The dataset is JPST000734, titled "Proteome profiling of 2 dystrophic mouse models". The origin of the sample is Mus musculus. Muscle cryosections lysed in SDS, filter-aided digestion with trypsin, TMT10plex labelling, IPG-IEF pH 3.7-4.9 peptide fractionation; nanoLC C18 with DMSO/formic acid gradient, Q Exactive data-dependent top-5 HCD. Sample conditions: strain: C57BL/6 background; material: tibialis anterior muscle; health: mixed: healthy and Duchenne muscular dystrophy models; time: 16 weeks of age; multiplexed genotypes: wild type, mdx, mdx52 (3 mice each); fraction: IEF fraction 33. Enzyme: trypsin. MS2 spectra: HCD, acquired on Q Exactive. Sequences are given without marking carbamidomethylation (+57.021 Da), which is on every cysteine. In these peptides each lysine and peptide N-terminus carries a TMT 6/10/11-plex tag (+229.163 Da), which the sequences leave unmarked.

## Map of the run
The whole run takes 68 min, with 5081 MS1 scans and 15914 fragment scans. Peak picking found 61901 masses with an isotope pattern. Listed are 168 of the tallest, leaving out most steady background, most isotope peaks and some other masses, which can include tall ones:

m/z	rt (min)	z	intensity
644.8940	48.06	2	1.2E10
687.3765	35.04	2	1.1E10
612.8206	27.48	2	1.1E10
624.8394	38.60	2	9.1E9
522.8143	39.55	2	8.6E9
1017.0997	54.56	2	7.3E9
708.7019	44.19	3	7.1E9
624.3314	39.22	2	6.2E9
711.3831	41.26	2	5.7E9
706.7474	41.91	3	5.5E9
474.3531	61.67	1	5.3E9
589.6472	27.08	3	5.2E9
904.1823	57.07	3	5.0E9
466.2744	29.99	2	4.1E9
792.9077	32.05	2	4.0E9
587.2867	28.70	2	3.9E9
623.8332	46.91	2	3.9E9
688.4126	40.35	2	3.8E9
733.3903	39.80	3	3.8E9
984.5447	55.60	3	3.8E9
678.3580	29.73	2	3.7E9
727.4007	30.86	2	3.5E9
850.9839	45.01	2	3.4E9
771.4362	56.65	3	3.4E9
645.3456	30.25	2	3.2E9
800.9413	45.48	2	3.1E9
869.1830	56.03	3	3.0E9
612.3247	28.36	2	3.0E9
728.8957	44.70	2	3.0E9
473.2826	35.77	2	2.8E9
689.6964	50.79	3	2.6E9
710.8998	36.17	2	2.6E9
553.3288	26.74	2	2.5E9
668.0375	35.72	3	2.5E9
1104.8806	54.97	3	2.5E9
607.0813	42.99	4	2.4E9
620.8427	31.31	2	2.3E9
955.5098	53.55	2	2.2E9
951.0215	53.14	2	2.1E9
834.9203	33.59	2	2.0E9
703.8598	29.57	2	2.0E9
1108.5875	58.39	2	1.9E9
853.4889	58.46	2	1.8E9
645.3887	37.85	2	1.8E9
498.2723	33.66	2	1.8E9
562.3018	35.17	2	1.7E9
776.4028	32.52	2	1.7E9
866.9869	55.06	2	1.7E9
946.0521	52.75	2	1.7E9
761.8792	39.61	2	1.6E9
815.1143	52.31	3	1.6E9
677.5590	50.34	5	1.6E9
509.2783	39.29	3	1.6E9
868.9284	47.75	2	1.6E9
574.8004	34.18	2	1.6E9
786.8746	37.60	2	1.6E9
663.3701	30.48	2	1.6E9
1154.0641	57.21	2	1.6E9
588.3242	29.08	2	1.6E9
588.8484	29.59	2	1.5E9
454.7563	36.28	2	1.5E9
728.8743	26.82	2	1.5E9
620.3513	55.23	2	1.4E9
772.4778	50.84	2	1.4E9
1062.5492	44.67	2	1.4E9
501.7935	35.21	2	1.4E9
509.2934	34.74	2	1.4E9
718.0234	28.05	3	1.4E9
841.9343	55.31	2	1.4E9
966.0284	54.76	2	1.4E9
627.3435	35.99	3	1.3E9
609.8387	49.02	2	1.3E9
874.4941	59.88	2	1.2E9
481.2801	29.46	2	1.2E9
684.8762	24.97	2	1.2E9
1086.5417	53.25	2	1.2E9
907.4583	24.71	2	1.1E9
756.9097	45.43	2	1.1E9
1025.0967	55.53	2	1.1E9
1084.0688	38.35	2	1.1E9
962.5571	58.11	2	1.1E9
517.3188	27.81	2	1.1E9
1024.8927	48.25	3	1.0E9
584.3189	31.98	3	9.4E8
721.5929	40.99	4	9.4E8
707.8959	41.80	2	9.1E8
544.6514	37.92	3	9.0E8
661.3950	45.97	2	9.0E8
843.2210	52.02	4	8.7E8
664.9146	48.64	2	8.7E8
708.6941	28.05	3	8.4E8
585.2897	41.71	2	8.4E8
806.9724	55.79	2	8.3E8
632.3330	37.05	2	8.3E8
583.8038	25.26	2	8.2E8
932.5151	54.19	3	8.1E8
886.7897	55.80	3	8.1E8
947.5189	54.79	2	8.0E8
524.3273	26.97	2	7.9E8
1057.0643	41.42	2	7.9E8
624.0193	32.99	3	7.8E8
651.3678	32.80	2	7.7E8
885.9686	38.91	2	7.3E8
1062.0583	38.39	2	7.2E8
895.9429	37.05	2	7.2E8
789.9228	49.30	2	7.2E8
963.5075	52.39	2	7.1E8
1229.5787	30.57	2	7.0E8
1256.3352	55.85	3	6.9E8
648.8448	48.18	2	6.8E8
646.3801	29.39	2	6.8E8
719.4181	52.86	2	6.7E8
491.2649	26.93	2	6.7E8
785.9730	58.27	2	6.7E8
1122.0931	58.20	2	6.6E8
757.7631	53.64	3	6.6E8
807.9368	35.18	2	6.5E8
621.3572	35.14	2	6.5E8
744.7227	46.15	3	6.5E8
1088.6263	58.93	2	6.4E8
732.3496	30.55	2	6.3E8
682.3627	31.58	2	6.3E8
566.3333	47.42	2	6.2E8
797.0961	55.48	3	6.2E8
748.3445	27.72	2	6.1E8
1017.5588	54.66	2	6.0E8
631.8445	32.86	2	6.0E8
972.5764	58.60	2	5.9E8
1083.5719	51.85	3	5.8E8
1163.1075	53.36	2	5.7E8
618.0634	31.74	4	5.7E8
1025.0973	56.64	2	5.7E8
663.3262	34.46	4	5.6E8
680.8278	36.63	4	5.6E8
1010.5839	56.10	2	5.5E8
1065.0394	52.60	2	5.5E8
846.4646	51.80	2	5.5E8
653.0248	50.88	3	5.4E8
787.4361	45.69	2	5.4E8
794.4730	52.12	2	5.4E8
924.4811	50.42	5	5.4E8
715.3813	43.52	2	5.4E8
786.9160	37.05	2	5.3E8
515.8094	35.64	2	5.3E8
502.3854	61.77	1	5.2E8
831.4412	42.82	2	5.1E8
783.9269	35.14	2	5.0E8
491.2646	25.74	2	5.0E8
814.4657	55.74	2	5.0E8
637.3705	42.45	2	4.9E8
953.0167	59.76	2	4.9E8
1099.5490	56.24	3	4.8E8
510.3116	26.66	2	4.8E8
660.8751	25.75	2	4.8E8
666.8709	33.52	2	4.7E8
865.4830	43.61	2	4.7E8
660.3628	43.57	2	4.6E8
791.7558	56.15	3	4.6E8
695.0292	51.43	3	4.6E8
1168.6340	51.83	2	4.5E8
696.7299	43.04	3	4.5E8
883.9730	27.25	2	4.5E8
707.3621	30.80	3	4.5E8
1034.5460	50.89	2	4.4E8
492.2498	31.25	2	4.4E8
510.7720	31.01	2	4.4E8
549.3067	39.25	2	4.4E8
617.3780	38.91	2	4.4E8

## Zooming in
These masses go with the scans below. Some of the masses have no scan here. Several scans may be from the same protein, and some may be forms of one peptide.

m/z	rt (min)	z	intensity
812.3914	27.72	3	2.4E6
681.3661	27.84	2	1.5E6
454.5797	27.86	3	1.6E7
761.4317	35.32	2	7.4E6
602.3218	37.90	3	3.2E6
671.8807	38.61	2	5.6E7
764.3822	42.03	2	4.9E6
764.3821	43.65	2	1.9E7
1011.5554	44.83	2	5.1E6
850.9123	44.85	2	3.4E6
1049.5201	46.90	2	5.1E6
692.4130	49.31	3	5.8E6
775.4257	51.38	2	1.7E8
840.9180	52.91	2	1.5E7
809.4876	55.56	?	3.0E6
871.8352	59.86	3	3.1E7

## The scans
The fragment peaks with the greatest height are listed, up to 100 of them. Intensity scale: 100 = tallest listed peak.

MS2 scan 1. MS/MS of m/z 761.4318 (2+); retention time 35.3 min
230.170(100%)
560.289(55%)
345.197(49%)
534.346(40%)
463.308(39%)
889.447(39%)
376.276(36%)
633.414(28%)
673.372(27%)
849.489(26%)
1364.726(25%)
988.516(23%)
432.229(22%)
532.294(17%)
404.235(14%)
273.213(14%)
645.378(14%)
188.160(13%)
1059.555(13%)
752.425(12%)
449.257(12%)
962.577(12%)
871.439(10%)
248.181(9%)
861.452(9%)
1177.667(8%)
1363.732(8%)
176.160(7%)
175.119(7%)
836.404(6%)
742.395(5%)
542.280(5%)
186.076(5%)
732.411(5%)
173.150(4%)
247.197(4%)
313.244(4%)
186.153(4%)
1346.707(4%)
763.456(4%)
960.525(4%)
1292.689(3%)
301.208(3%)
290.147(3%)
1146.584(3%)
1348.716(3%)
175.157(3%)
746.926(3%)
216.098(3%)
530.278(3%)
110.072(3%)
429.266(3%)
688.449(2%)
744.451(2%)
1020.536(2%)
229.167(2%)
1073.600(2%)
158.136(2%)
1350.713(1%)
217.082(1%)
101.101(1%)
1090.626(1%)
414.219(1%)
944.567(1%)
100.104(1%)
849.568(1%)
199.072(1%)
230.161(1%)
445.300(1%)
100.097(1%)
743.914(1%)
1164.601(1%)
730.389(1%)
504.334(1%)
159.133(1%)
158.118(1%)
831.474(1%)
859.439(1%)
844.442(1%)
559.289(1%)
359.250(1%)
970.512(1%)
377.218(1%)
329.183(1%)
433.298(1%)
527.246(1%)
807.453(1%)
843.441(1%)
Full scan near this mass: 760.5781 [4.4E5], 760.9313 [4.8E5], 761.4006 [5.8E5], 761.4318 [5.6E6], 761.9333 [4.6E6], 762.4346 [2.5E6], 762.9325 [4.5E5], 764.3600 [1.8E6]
Sequence: DSQLSEVASK (99%)
From: Nucleolar and coiled-body phosphoprotein 1 (Nolc1, E9Q5C9)
Identified fragments: {"y1+": 376.276, "y2+": 463.308, "y3+": 534.346, "y4+": 633.414, "y6+": 849.489, "y7+": 962.577, "y8+": 1090.626, "y9+": 1177.667, "b1+": 345.197, "b2+": 432.229, "b3+": 560.289, "b4+": 673.372, "b6+": 889.447, "b7+": 988.516, "b8+": 1059.555, "b9+": 1146.584, "y1-NH3+": 359.250, "y2-H2O+": 445.300, "y5-H2O+": 744.451, "y6-H2O+": 831.474, "y7-H2O+": 944.567, "y8-NH3+": 1073.600, "b2-H2O+": 414.219, "b3-H2O+": 542.280, "b5-H2O+": 742.395, "b6-H2O+": 871.439, "b7-H2O+": 970.512, "a2+": 404.235, "a3+": 532.294, "a4+": 645.378, "a6+": 861.452, "a7+": 960.525, "parent-H2O++": 752.425, "int(SE-H2O)": 199.072, "int(SQ)": 216.098, "int(SE)": 217.082, "int(SQL)": 329.183, "cleaved tag": 230.170}

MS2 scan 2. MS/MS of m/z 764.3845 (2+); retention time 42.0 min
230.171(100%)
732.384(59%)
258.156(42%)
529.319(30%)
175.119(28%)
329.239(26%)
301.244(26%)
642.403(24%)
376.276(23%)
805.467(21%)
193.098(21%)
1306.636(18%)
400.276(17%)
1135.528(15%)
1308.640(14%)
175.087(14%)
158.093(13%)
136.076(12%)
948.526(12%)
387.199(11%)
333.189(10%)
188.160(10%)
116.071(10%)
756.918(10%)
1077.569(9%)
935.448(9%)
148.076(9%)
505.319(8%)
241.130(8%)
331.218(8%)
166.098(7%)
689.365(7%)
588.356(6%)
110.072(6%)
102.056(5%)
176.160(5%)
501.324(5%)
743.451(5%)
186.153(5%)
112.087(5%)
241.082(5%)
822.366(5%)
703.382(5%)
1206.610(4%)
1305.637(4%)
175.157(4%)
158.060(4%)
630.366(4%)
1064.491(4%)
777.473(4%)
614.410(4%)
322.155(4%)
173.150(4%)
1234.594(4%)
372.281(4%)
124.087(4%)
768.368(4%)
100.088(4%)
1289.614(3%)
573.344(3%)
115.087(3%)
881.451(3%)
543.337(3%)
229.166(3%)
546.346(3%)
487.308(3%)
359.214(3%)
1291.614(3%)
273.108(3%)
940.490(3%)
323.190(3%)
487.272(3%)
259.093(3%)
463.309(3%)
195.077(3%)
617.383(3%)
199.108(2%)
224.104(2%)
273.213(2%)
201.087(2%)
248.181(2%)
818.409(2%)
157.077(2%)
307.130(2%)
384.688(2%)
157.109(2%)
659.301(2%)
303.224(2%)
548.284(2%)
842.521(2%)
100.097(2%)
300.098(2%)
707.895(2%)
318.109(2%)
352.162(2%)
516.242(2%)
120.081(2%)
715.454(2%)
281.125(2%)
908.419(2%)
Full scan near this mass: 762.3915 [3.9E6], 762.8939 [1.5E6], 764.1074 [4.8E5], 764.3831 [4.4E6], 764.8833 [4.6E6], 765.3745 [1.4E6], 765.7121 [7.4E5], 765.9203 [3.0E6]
Sequence: VAELYE(+14.02)EEM(+15.99)R (85%); anything else (15%)
From: Desmin (Des, P31001)
Identified fragments: {"y1+": 175.119, "y2+": 322.155, "b1+": 329.239, "b2+": 400.276, "b3+": 529.319, "b4+": 642.403, "b5+": 805.467, "b6+": 948.526, "b7+": 1077.569, "b8+": 1206.610, "y1-H2O+": 157.109, "y1-NH3+": 158.093, "y2-CH4SO+": 258.156, "y3-CH4SO+": 387.199, "y4-CH4SO+": 516.242, "y5-CH4SO+": 659.301, "y6-CH4SO+": 822.366, "y7-CH4SO+": 935.448, "y8-CH4SO+": 1064.491, "y9-CH4SO+": 1135.528, "a1+": 301.244, "a2+": 372.281, "a3+": 501.324, "a4+": 614.410, "a5+": 777.473, "parent-CH4SO++": 732.384, "imm. E": 102.056, "imm. R-NH3": 112.087, "imm. Y": 136.076, "cleaved tag": 230.171}

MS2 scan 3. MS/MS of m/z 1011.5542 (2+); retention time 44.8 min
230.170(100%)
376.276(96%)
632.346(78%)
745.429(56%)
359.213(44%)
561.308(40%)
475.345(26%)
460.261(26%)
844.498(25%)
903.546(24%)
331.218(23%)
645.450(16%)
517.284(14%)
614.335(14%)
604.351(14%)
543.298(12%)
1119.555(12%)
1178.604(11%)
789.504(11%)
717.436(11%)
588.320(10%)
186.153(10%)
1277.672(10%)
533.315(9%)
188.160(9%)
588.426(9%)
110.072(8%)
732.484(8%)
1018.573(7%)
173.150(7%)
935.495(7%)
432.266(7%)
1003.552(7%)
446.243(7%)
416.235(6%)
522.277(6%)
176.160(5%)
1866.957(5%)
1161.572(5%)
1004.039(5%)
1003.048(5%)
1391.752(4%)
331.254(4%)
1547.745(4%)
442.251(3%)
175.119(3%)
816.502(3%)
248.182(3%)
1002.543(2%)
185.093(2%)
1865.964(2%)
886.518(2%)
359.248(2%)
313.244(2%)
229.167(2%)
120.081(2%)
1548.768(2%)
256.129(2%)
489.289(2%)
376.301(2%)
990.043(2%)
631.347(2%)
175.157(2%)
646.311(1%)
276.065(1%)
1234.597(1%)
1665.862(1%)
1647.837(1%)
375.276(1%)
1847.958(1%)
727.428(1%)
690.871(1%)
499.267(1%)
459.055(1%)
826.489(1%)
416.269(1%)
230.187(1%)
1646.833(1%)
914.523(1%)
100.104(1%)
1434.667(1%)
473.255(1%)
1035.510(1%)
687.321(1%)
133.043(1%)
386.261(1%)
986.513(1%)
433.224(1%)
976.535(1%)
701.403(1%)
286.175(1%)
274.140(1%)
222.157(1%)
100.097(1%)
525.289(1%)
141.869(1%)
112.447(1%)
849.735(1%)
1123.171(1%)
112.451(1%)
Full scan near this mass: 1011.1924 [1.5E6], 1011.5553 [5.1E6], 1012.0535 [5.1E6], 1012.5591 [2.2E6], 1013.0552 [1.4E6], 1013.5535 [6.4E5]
Sequence: ETTALVCDNGSGLVK (99%)
From: Actin, alpha skeletal muscle (Acta1, P68134) (or a close relative)
Identified fragments: {"y1+": 376.276, "y2+": 475.345, "y3+": 588.426, "y4+": 645.450, "y5+": 732.484, "y6+": 789.504, "y7+": 903.546, "y8+": 1018.573, "y9+": 1178.604, "y10+": 1277.672, "b1+": 359.213, "b2+": 460.261, "b3+": 561.308, "b4+": 632.346, "b5+": 745.429, "b6+": 844.498, "b8+": 1119.555, "b12+": 1434.667, "b13+": 1547.745, "b14+": 1646.833, "y1-NH3+": 359.248, "y7-NH3+": 886.518, "y9-NH3+": 1161.572, "b2-H2O+": 442.251, "b3-H2O+": 543.298, "b4-H2O+": 614.335, "b6-H2O+": 826.489, "b7-H2O+": 986.513, "a1+": 331.218, "a2+": 432.266, "a3+": 533.315, "a4+": 604.351, "a5+": 717.436, "a6+": 816.502, "parent-H2O++": 1002.543, "int(TTA-H2O)": 256.129, "int(TTA)": 274.140, "int(CD)": 276.065, "int(TAL)": 286.175, "imm. C(cam)": 133.043, "cleaved tag": 230.170, "parent-H2O++ 13C": 1003.048, "parent-H2O++ 13C2": 1003.552, "b14+ 13C": 1647.837}

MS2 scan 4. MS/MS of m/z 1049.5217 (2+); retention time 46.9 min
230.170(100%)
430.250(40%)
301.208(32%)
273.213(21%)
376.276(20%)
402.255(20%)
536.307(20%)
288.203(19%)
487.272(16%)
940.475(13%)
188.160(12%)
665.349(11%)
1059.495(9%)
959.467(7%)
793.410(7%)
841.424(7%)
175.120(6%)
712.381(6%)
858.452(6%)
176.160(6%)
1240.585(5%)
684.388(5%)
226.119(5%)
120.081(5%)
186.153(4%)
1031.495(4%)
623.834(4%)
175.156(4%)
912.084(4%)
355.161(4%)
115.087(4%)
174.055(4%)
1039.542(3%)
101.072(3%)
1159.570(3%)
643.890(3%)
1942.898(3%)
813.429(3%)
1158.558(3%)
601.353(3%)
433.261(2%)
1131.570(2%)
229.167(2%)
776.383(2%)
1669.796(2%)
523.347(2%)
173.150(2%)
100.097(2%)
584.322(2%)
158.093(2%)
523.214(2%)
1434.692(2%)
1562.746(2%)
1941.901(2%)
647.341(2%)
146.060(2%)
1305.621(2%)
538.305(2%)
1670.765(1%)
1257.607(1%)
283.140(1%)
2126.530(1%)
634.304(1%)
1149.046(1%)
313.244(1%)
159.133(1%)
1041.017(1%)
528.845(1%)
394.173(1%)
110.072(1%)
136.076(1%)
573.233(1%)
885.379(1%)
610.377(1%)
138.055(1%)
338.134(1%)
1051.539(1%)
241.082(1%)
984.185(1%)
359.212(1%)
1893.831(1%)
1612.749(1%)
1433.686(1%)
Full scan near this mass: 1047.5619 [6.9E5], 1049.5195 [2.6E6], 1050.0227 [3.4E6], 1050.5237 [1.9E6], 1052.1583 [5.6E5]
Sequence: AEGPQEW(+31.99)VFQECK (90%)
From: Insulin-degrading enzyme (Ide, Q9JHR7)
Identified fragments: {"y1+": 376.276, "y2+": 536.307, "y3+": 665.349, "y4+": 793.410, "y5+": 940.475, "y6+": 1039.542, "y7+": 1257.607, "b1+": 301.208, "b2+": 430.250, "b3+": 487.272, "b4+": 584.322, "b5+": 712.381, "b6+": 841.424, "b7+": 1059.495, "b8+": 1158.558, "b9+": 1305.621, "b10+": 1433.686, "b11+": 1562.746, "y3-H2O+": 647.341, "y4-NH3+": 776.383, "y7-NH3+": 1240.585, "a1+": 273.213, "a2+": 402.255, "a5+": 684.388, "a6+": 813.429, "a7+": 1031.495, "parent-NH3++": 1041.017, "int(PQ)": 226.119, "int(GPQ)": 283.140, "int(PQE)": 355.161, "int(PQEW(+31.99))": 573.233, "imm. Q": 101.072, "imm. F": 120.081, "cleaved tag": 230.170, "b8+ 13C": 1159.570, "b10+ 13C": 1434.692}

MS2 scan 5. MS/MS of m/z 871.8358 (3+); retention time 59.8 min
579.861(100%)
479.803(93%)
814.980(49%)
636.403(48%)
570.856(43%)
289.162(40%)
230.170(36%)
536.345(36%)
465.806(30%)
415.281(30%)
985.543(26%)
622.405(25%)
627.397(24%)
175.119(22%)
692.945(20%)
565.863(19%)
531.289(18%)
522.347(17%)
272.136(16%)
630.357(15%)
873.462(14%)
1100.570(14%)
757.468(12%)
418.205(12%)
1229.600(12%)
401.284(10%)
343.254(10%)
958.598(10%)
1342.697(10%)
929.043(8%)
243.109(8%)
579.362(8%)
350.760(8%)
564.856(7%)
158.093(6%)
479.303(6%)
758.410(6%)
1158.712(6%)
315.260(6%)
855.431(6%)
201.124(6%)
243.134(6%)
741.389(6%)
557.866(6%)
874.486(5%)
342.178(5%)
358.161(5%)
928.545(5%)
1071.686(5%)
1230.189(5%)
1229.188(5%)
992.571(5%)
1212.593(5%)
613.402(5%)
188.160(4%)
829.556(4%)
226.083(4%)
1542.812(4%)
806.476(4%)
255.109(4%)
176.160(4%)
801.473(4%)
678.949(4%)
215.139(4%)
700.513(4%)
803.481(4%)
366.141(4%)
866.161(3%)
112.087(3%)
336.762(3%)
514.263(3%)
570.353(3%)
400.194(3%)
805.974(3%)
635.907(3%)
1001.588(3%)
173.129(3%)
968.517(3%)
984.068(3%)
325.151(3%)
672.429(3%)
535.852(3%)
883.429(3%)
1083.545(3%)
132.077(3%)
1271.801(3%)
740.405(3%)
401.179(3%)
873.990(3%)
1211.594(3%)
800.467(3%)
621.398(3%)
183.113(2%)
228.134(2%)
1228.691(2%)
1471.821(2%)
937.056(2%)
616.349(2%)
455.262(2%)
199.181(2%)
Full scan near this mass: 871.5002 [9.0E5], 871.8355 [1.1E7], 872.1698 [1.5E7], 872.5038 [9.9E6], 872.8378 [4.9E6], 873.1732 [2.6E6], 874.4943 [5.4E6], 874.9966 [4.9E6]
Sequence: LKEEISLLEDLNQVIENR (99%)
From: Sarcalumenin (Srl, Q7TQ48)
Identified fragments: {"y1+": 175.119, "y2+": 289.162, "y3+": 418.205, "y4+": 531.289, "y5+": 630.357, "y6+": 758.410, "y8+": 985.543, "y9+": 1100.570, "y11+": 1342.697, "y13+": 1542.812, "b1+": 343.254, "b2+": 700.513, "b2++": 350.760, "b3+": 829.556, "b3++": 415.281, "b4+": 958.598, "b4++": 479.803, "b5+": 1071.686, "b5++": 536.345, "b6+": 1158.712, "b6++": 579.861, "b7+": 1271.801, "b7++": 636.403, "b8++": 692.945, "b9++": 757.468, "b10++": 814.980, "b12++": 928.545, "b13++": 992.571, "y1-NH3+": 158.093, "y2-NH3+": 272.136, "y3-H2O+": 400.194, "y3-NH3+": 401.179, "y4-NH3+": 514.263, "y6-H2O+": 740.405, "y6-NH3+": 741.389, "y7-NH3+": 855.431, "y8-NH3+": 968.517, "y9-NH3+": 1083.545, "y10-H2O+": 1211.594, "y10-NH3+": 1212.593, "b6-H2O++": 570.856, "b7-H2O++": 627.397, "b10-H2O++": 805.974, "b13-NH3++": 984.068, "a1+": 315.260, "parent-NH3+++": 866.161, "int(IS-CO)": 173.129, "int(IS-H2O)": 183.113, "int(IS)": 201.124, "int(EI-CO)": 215.139, "int(LN)": 228.134, "int(NQ)": 243.109, "int(EI)": 243.134, "int(NQV)": 342.178, "int(LED)": 358.161, "int(LNQV)": 455.262, "int(KEE)": 616.349, "imm. R-NH3": 112.087, "cleaved tag": 230.170, "b10-H2O++ 13C": 806.476, "b12++ 13C": 929.043}

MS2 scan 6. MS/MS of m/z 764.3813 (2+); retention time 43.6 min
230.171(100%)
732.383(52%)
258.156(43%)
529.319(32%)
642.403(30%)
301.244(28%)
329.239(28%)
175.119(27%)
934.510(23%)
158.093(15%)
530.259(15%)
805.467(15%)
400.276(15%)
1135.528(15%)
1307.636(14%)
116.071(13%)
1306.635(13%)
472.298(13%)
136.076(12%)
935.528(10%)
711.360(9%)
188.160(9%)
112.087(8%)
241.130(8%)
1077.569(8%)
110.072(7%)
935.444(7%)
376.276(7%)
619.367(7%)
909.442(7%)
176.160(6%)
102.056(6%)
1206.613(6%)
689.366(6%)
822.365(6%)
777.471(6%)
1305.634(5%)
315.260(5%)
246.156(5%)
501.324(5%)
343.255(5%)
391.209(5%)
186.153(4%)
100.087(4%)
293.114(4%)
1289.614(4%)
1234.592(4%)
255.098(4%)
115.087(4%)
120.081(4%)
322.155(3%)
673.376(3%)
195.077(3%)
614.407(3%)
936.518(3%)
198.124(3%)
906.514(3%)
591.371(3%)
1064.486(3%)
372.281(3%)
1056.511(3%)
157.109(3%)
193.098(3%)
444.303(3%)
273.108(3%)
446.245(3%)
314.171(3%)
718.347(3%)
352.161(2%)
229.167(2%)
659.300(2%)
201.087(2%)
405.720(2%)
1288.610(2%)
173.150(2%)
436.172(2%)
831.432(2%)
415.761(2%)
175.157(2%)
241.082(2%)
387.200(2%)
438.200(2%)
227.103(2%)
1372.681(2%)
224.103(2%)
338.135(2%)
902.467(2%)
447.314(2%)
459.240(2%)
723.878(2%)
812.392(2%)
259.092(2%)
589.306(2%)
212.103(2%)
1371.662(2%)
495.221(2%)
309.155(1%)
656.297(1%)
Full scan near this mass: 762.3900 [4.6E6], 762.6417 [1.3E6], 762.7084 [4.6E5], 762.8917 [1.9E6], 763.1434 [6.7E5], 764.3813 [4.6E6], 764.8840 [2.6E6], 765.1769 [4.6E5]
The same precursor as scan 2, but 2 min later. A modification may sit on another residue here, which would move the fragments between the two sites. The peaks in common include scan 2's b2+, b3+, b4+, b5+, b7+, b8+, y1+ and y2+.
Sequence: VAELYEE(+14.02)EM(+15.99)R (85%); anything else (15%)
From: Desmin (Des, P31001)
Identified fragments: {"y1+": 175.119, "y2+": 322.155, "b1+": 329.239, "b2+": 400.276, "b3+": 529.319, "b4+": 642.403, "b5+": 805.467, "b6+": 934.510, "b7+": 1077.569, "b8+": 1206.613, "y1-H2O+": 157.109, "y1-NH3+": 158.093, "y2-CH4SO+": 258.156, "y3-CH4SO+": 387.200, "y4-CH4SO+": 530.259, "y5-CH4SO+": 659.300, "y6-CH4SO+": 822.365, "y7-CH4SO+": 935.444, "y8-CH4SO+": 1064.486, "y9-CH4SO+": 1135.528, "a1+": 301.244, "a2+": 372.281, "a3+": 501.324, "a4+": 614.407, "a5+": 777.471, "a6+": 906.514, "parent-CH4SO++": 732.383, "int(AEL)": 314.171, "int(YEE(+14.02))": 436.172, "imm. E": 102.056, "imm. R-NH3": 112.087, "imm. Y": 136.076, "cleaved tag": 230.171}

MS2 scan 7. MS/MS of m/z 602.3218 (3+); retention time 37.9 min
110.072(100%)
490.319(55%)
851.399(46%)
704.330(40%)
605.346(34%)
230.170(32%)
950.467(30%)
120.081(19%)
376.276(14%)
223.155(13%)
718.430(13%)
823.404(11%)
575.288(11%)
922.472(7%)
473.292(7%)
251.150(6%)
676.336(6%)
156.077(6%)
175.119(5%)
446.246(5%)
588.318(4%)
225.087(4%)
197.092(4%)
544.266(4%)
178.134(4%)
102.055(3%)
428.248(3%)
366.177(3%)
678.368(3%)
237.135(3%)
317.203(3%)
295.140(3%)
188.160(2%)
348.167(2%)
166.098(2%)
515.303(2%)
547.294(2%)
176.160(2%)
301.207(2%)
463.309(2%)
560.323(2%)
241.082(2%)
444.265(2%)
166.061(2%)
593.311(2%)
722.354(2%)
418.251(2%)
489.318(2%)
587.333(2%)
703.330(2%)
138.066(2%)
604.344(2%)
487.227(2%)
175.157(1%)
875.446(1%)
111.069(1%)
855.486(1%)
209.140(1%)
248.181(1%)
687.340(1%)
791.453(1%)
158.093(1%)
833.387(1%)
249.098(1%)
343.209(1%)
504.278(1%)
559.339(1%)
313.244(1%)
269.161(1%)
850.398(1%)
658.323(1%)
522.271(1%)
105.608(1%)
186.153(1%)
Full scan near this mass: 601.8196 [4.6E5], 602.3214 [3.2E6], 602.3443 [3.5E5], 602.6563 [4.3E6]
Sequence: SEEEFVHIN(+0.98)NK (99%)
From: Lysine--tRNA ligase (Kars1, Q99MN1)
Identified fragments: {"y1+": 376.276, "y2+": 490.319, "y3+": 605.346, "y4+": 718.430, "y5+": 855.486, "y5++": 428.248, "b1+": 317.203, "b2+": 446.246, "b3+": 575.288, "b4+": 704.330, "b5+": 851.399, "b6+": 950.467, "b7++": 544.266, "b9++": 658.323, "y2-NH3+": 473.292, "y3-H2O+": 587.333, "y3-NH3+": 588.318, "b5-H2O+": 833.387, "a2+": 418.251, "a3+": 547.294, "a4+": 676.336, "a5+": 823.404, "a6+": 922.472, "int(VH-CO)": 209.140, "int(HI-CO)": 223.155, "int(VH)": 237.135, "int(HI)": 251.150, "int(HIN(+0.98))": 366.177, "imm. E": 102.055, "imm. H": 110.072, "imm. F": 120.081, "cleaved tag": 230.170}

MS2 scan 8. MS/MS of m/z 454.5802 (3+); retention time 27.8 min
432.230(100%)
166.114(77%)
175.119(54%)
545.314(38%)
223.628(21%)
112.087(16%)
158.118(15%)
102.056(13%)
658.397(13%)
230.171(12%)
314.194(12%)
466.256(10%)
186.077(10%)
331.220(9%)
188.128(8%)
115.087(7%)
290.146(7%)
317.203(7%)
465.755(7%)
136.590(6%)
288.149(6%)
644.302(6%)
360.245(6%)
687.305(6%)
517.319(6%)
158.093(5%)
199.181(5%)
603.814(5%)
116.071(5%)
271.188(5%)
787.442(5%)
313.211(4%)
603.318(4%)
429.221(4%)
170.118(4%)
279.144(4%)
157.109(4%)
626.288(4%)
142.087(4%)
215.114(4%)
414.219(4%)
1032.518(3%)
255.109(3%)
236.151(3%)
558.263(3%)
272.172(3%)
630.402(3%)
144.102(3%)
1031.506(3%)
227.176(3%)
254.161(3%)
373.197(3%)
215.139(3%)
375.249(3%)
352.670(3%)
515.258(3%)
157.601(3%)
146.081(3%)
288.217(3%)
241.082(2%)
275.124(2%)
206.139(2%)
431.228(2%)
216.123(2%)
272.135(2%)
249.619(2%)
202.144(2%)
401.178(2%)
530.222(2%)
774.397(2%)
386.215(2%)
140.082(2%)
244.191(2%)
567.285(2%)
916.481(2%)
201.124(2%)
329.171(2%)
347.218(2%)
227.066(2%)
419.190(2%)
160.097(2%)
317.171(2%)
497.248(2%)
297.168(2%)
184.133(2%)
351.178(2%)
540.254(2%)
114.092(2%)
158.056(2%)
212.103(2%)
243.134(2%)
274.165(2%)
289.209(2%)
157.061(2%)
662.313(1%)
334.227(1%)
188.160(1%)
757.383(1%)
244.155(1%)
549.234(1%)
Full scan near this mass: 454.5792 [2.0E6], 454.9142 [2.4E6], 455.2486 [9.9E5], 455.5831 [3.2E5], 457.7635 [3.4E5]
Sequence: SDLLEEDRR (99%)
From: Ras-related protein Rab-24 (Rab24, P35290)
Identified fragments: {"y1+": 175.119, "y2+": 331.220, "y2++": 166.114, "y3++": 223.628, "y4++": 288.149, "y5++": 352.670, "y7++": 465.755, "b1+": 317.203, "b2+": 432.230, "b3+": 545.314, "b4+": 658.397, "b5+": 787.442, "b6+": 916.481, "b7+": 1031.506, "y1-H2O+": 157.109, "y1-NH3+": 158.093, "y2-H2O+": 313.211, "y2-NH3+": 314.194, "y2-NH3++": 157.601, "y3-NH3+": 429.221, "y3-NH3++": 215.114, "y4-NH3+": 558.263, "y4-H2O++": 279.144, "y5-NH3+": 687.305, "b2-H2O+": 414.219, "a1+": 289.209, "a3+": 517.319, "a4+": 630.402, "int(LL-CO)": 199.181, "int(LE-CO)": 215.139, "int(LL)": 227.176, "int(LE)": 243.134, "int(DR)": 272.135, "int(EDR)": 401.178, "int(EEDR)": 530.222, "imm. E": 102.056, "imm. R-NH3": 112.087, "cleaved tag": 230.171, "b7+ 13C": 1032.518}

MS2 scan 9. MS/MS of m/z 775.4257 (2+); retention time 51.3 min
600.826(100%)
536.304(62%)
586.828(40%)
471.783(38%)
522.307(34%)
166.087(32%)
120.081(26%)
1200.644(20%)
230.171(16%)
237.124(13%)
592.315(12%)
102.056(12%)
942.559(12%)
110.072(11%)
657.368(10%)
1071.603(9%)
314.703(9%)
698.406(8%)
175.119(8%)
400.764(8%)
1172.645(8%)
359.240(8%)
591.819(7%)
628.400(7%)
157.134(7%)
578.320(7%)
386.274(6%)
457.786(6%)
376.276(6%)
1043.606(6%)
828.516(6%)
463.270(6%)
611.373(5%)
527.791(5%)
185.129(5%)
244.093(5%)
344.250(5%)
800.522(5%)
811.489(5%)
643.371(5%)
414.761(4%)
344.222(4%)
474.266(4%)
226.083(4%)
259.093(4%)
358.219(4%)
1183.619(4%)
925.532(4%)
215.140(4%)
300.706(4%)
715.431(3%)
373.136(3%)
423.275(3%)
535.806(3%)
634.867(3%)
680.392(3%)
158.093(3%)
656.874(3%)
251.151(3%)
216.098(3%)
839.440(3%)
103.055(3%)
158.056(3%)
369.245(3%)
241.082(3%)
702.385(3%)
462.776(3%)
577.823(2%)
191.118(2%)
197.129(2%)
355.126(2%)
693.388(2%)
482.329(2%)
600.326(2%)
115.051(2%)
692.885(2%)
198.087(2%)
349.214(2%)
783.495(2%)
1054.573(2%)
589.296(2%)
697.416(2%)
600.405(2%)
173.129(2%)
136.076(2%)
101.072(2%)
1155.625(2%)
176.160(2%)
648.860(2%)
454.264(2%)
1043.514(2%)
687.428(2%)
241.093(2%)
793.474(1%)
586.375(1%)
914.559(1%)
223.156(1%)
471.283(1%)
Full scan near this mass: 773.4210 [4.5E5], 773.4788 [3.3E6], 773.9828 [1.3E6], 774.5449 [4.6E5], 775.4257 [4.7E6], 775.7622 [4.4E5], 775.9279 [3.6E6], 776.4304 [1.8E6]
Sequence: RIESLNEEIAF (99%)
From: Desmin (Des, P31001)
Identified fragments: {"y1+": 166.087, "y2+": 237.124, "b1+": 386.274, "b3+": 628.400, "b4+": 715.431, "b5+": 828.516, "b5++": 414.761, "b6+": 942.559, "b6++": 471.783, "b7+": 1071.603, "b7++": 536.304, "b8+": 1200.644, "b8++": 600.826, "b9++": 657.368, "b10++": 692.885, "b2-NH3+": 482.329, "b3-NH3+": 611.373, "b4-H2O+": 697.416, "b4-NH3+": 698.406, "b5-NH3+": 811.489, "b6-NH3+": 925.532, "b6-H2O++": 462.776, "b6-NH3++": 463.270, "b7-NH3+": 1054.573, "b7-NH3++": 527.791, "b8-NH3+": 1183.619, "b8-H2O++": 591.819, "b8-NH3++": 592.315, "b9-NH3++": 648.860, "a3+": 600.405, "a5+": 800.522, "a6+": 914.559, "a7+": 1043.606, "a8+": 1172.645, "int(IA-CO)": 157.134, "int(IA)": 185.129, "int(NE-CO)": 216.098, "int(NE-H2O)": 226.083, "int(EE-H2O)": 241.082, "int(NE)": 244.093, "int(EE)": 259.093, "int(NEE-H2O)": 355.126, "int(NEE)": 373.136, "imm. E": 102.056, "imm. F": 120.081, "cleaved tag": 230.171, "b10++ 13C": 693.388}

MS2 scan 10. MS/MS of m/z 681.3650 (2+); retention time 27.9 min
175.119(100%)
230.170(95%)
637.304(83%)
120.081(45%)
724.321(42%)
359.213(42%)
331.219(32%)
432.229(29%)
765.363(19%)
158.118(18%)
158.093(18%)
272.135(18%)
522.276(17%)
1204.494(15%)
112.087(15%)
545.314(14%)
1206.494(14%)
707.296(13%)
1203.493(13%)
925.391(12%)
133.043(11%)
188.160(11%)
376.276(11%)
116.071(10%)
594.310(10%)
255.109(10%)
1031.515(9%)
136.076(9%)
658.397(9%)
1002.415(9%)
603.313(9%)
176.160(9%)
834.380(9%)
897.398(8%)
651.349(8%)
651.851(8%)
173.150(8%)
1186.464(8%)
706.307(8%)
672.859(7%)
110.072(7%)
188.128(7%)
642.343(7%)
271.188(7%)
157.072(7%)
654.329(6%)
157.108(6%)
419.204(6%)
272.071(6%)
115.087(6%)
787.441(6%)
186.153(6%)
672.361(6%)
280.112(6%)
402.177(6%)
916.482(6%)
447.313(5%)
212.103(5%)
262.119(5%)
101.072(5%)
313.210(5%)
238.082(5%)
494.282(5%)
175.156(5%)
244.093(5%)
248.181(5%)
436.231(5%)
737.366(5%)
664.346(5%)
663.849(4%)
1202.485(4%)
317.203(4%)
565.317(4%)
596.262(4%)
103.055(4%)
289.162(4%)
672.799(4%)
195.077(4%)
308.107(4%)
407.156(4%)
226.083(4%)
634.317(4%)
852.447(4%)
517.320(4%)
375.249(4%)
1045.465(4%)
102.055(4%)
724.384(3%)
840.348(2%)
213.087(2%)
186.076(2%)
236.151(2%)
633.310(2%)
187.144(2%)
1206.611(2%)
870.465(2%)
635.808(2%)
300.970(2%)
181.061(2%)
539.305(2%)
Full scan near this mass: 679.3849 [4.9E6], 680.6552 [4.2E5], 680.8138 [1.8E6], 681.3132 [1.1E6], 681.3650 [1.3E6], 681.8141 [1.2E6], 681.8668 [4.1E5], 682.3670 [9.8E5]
Same neutral mass as scan 8, in a different charge state and at about the same time. Shared peaks include that scan's b2+, b3+, b4+, b5+, b6+, b7+, y1+ and y2+.
Sequence: SDLLEEDRR (99%)
From: Ras-related protein Rab-24 (Rab24, P35290)
Identified fragments: {"y1+": 175.119, "y2+": 331.219, "b1+": 317.203, "b2+": 432.229, "b3+": 545.314, "b4+": 658.397, "b5+": 787.441, "b6+": 916.482, "b7+": 1031.515, "b8++": 594.310, "y1-H2O+": 157.108, "y1-NH3+": 158.093, "y2-H2O+": 313.210, "a3+": 517.320, "parent-H2O++": 672.361, "parent-NH3++": 672.859, "imm. E": 102.055, "imm. R-NH3": 112.087, "cleaved tag": 230.170}
Further peaks fit a co-eluting peptide: EYDQCFNR, 2+, precursor 680.81. Ions: y2+ 289.162, y3+ 436.231, b2+ 522.276, y4+ 596.262, b3+ 637.304, y5+ 724.321, b4+ 765.363, b5+ 925.391, y7+ 1002.415

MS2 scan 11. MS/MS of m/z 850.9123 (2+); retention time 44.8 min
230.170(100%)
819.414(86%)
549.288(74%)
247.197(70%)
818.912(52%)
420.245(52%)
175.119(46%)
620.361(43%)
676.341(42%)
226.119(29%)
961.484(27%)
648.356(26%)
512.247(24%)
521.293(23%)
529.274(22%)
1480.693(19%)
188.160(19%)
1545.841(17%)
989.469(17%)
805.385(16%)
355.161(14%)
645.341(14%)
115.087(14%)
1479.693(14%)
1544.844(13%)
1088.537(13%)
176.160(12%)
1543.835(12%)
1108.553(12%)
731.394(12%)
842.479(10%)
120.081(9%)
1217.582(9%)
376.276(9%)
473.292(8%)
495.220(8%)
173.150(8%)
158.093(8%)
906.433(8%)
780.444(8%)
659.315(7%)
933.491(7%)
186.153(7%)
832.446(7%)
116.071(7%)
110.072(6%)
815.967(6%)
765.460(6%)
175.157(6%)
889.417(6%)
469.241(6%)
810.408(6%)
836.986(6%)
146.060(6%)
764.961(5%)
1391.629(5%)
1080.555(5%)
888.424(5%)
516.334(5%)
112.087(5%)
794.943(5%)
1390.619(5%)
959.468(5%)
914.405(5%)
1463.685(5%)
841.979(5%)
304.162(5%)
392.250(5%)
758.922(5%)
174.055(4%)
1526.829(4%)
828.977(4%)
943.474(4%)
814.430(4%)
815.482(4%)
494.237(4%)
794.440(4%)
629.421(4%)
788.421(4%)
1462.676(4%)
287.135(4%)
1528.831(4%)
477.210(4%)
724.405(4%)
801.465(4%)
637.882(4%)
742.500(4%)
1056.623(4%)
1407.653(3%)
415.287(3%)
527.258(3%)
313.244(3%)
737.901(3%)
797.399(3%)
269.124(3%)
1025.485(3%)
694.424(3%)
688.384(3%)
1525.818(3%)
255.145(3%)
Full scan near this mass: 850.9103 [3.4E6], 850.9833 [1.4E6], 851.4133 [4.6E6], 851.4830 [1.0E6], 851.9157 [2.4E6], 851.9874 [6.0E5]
Sequence: W(+3.99)EVM(+15.99)TEFPQER (90%)
From: Kelch-like protein 41 (Klhl41, A2AUC9)
Identified fragments: {"y1+": 175.119, "y2+": 304.162, "y4+": 529.274, "y5+": 676.341, "y6+": 805.385, "y7+": 906.433, "b1+": 420.245, "b2+": 549.288, "b3+": 648.356, "b6+": 1025.485, "y1-NH3+": 158.093, "y2-NH3+": 287.135, "y4-NH3+": 512.247, "y5-NH3+": 659.315, "y7-H2O+": 888.424, "y8-CH4SO+": 989.469, "y9-CH4SO+": 1088.537, "y10-CH4SO+": 1217.582, "b4-CH4SO+": 731.394, "b5-CH4SO+": 832.446, "b6-CH4SO+": 961.484, "b7-CH4SO+": 1108.553, "a1+": 392.250, "a2+": 521.293, "a3+": 620.361, "parent-CH4SO++": 818.912, "int(PQE)": 355.161, "imm. R-NH3": 112.087, "imm. F": 120.081, "cleaved tag": 230.170, "parent-CH4SO++ 13C": 819.414}

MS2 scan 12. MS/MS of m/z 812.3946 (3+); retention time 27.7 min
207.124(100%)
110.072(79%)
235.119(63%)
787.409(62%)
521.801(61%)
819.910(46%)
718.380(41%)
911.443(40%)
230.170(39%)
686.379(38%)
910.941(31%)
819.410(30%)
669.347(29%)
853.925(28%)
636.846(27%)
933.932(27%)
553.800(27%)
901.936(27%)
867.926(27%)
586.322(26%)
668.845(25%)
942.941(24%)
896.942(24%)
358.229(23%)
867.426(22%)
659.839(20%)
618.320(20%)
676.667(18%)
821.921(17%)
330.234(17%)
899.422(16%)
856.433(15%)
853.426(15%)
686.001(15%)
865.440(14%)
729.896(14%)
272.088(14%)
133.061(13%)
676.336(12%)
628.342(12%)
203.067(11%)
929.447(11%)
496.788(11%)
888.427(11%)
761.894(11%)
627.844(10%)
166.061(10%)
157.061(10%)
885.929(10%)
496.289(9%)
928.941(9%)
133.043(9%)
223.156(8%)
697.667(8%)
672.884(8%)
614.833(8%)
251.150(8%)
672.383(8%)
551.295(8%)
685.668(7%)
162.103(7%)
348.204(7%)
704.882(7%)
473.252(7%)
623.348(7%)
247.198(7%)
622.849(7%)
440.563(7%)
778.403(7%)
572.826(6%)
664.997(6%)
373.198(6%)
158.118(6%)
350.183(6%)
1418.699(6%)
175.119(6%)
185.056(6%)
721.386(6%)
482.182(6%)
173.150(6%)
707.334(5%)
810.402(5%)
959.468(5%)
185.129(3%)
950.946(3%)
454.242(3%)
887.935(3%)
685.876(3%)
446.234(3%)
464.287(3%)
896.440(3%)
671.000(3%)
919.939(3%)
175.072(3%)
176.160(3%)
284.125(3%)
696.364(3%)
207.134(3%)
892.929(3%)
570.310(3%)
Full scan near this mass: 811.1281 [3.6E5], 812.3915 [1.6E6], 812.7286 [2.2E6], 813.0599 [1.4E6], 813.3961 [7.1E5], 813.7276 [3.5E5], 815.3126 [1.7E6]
Sequence: QM(+15.99)EKDETVSDCSPHIAN (99%)
From: F-actin-capping protein subunit beta (Capzb, P47757)
Identified fragments: {"y1+": 133.061, "y4+": 454.242, "y5+": 551.295, "b1+": 358.229, "b4++": 496.289, "b5++": 553.800, "b6++": 618.320, "b7++": 668.845, "b8++": 718.380, "b9++": 761.894, "b10++": 819.410, "b11++": 899.422, "b12++": 942.941, "y14-NH3++": 892.929, "b3-CH4SO+": 570.310, "b7-H2O++": 659.839, "b10-H2O++": 810.402, "b12-H2O++": 933.932, "a1+": 330.234, "int(PHI)": 348.204, "int(CSPH)": 482.182, "imm. H": 110.072, "imm. C(cam)": 133.043, "cleaved tag": 230.170, "b4++ 13C": 496.788, "b7++ 13C": 669.347, "b10++ 13C": 819.910}

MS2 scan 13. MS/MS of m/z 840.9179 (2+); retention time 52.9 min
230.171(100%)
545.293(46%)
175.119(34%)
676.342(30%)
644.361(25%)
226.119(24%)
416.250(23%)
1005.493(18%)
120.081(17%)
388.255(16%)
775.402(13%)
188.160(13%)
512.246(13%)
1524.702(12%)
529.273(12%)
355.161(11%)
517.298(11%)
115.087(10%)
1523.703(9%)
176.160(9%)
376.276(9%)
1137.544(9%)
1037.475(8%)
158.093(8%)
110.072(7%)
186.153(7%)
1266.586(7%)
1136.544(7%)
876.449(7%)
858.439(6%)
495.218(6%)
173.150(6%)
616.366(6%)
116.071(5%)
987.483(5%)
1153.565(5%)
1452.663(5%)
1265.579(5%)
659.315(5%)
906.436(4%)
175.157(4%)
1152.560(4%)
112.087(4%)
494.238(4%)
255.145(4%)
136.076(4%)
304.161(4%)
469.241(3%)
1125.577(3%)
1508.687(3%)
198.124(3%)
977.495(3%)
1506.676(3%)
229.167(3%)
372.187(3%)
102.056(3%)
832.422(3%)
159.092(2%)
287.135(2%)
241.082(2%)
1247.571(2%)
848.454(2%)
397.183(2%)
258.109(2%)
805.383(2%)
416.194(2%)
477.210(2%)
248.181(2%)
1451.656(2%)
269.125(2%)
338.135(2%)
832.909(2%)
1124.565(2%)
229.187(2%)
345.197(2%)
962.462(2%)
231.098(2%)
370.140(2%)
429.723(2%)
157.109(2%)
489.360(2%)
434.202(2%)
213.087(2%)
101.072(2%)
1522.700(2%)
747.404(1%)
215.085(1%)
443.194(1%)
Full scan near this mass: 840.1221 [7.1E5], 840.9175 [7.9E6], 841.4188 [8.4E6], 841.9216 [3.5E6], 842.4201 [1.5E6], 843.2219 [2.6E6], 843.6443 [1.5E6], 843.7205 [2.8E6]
Relative to scan 11, the neutral mass is about 19.99 Da lighter. Recurring here: scan 11's y1+, y2+, y4+, y5+, y6+ and y7+. Moved by the same mass: that scan's b6+ to 1005.493.
Sequence: WEVMTEFPQER (99%)
From: Kelch-like protein 41 (Klhl41, A2AUC9)
Identified fragments: {"y1+": 175.119, "y2+": 304.161, "y4+": 529.273, "y5+": 676.342, "y6+": 805.383, "y7+": 906.436, "y8+": 1037.475, "y9+": 1136.544, "y10+": 1265.579, "b1+": 416.250, "b2+": 545.293, "b3+": 644.361, "b4+": 775.402, "b5+": 876.449, "b6+": 1005.493, "b7+": 1152.560, "y1-H2O+": 157.109, "y1-NH3+": 158.093, "y2-NH3+": 287.135, "y4-NH3+": 512.246, "y5-NH3+": 659.315, "y10-H2O+": 1247.571, "b5-H2O+": 858.439, "b6-H2O+": 987.483, "a1+": 388.255, "a2+": 517.298, "a3+": 616.366, "a4+": 747.404, "a5+": 848.454, "a6+": 977.495, "a7+": 1124.565, "int(PQ-CO)": 198.124, "int(TE-H2O)": 213.087, "int(PQ)": 226.119, "int(TE)": 231.098, "int(QE)": 258.109, "int(PQE)": 355.161, "imm. Q": 101.072, "imm. E": 102.056, "imm. R-NH3": 112.087, "imm. F": 120.081, "imm. W": 159.092, "cleaved tag": 230.171, "y9+ 13C": 1137.544, "b7+ 13C": 1153.565}

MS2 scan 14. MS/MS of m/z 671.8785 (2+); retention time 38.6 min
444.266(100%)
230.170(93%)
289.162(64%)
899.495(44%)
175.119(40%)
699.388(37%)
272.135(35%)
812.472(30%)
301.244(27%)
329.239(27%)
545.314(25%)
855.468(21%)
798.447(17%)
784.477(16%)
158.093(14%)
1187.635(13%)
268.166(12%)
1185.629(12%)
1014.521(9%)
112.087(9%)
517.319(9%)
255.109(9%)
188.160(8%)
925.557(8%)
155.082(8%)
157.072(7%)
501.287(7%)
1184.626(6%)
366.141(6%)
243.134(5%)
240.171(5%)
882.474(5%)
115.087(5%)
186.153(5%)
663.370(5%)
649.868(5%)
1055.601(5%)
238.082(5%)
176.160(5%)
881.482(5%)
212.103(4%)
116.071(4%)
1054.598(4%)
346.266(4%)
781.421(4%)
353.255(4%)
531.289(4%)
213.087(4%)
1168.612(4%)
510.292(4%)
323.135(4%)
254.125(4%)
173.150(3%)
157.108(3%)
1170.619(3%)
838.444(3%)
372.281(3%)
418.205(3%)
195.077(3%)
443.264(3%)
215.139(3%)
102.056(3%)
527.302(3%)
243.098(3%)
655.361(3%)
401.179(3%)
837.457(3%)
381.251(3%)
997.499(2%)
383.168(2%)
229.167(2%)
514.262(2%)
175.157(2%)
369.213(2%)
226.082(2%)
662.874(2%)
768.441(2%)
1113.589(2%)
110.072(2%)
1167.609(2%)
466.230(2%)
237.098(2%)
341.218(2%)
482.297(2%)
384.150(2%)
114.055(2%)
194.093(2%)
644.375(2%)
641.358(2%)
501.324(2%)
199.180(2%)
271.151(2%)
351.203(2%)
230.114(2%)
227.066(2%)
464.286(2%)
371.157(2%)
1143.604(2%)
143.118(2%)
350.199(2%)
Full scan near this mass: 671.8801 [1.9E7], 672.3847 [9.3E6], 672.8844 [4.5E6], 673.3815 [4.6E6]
Sequence: VDTPGIIENR (99%)
From: Sarcalumenin (Srl, Q7TQ48)
Identified fragments: {"y1+": 175.119, "y2+": 289.162, "y3+": 418.205, "y4+": 531.289, "y5+": 644.375, "y6++": 351.203, "y7+": 798.447, "y8+": 899.495, "y9+": 1014.521, "b1+": 329.239, "b2+": 444.266, "b3+": 545.314, "b5+": 699.388, "b6+": 812.472, "b7+": 925.557, "b8+": 1054.598, "y1-H2O+": 157.108, "y1-NH3+": 158.093, "y2-H2O+": 271.151, "y2-NH3+": 272.135, "y3-NH3+": 401.179, "y4-NH3+": 514.262, "y7-NH3+": 781.421, "y8-H2O+": 881.482, "y8-NH3+": 882.474, "y9-NH3+": 997.499, "b3-H2O+": 527.302, "a1+": 301.244, "a3+": 517.319, "a6+": 784.477, "parent-H2O++": 662.874, "parent-NH3++": 663.370, "int(PG)": 155.082, "int(IE-CO)": 215.139, "int(IE)": 243.134, "int(PGI)": 268.166, "int(TPGI)": 369.213, "int(DTPG)": 371.157, "int(PGII)": 381.251, "int(PGIIE)": 510.292, "imm. E": 102.056, "imm. R-NH3": 112.087, "cleaved tag": 230.170, "b8+ 13C": 1055.601}

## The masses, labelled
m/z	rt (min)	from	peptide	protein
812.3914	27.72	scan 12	QM(+15.99)EKDETVSDCSPHIAN	Capzb
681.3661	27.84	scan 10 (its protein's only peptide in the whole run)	SDLLEEDRR	Rab24 (rests on one peptide)
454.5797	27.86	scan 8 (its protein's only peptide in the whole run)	SDLLEEDRR	Rab24 (rests on one peptide)
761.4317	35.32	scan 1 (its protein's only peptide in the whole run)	DSQLSEVASK	Nolc1 (rests on one peptide)
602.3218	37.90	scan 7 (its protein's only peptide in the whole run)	SEEEFVHIN(+0.98)NK	Kars1 (rests on one peptide)
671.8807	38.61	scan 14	VDTPGIIENR	Srl
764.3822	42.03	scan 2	VAELYE(+14.02)EEM(+15.99)R	Des
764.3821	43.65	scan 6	VAELYEE(+14.02)EM(+15.99)R	Des
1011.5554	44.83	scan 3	ETTALVCDNGSGLVK	Acta1 (or a close relative)
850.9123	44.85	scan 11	W(+3.99)EVM(+15.99)TEFPQER	Klhl41
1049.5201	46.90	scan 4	AEGPQEW(+31.99)VFQECK	Ide
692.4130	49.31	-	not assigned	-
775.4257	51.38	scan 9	RIESLNEEIAF	Des
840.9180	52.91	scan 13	WEVMTEFPQER	Klhl41
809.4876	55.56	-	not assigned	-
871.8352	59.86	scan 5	LKEEISLLEDLNQVIENR	Srl

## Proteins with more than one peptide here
- Scans 2, 6 and 9: 2 peptides of Desmin (Des, P31001). These scans cover residues 150-159 and 227-237 of its 469 residues.
- Scans 5 and 14: 2 peptides of Sarcalumenin (Srl, Q7TQ48). These scans cover residues 188-197 and 307-324 of its 472 residues.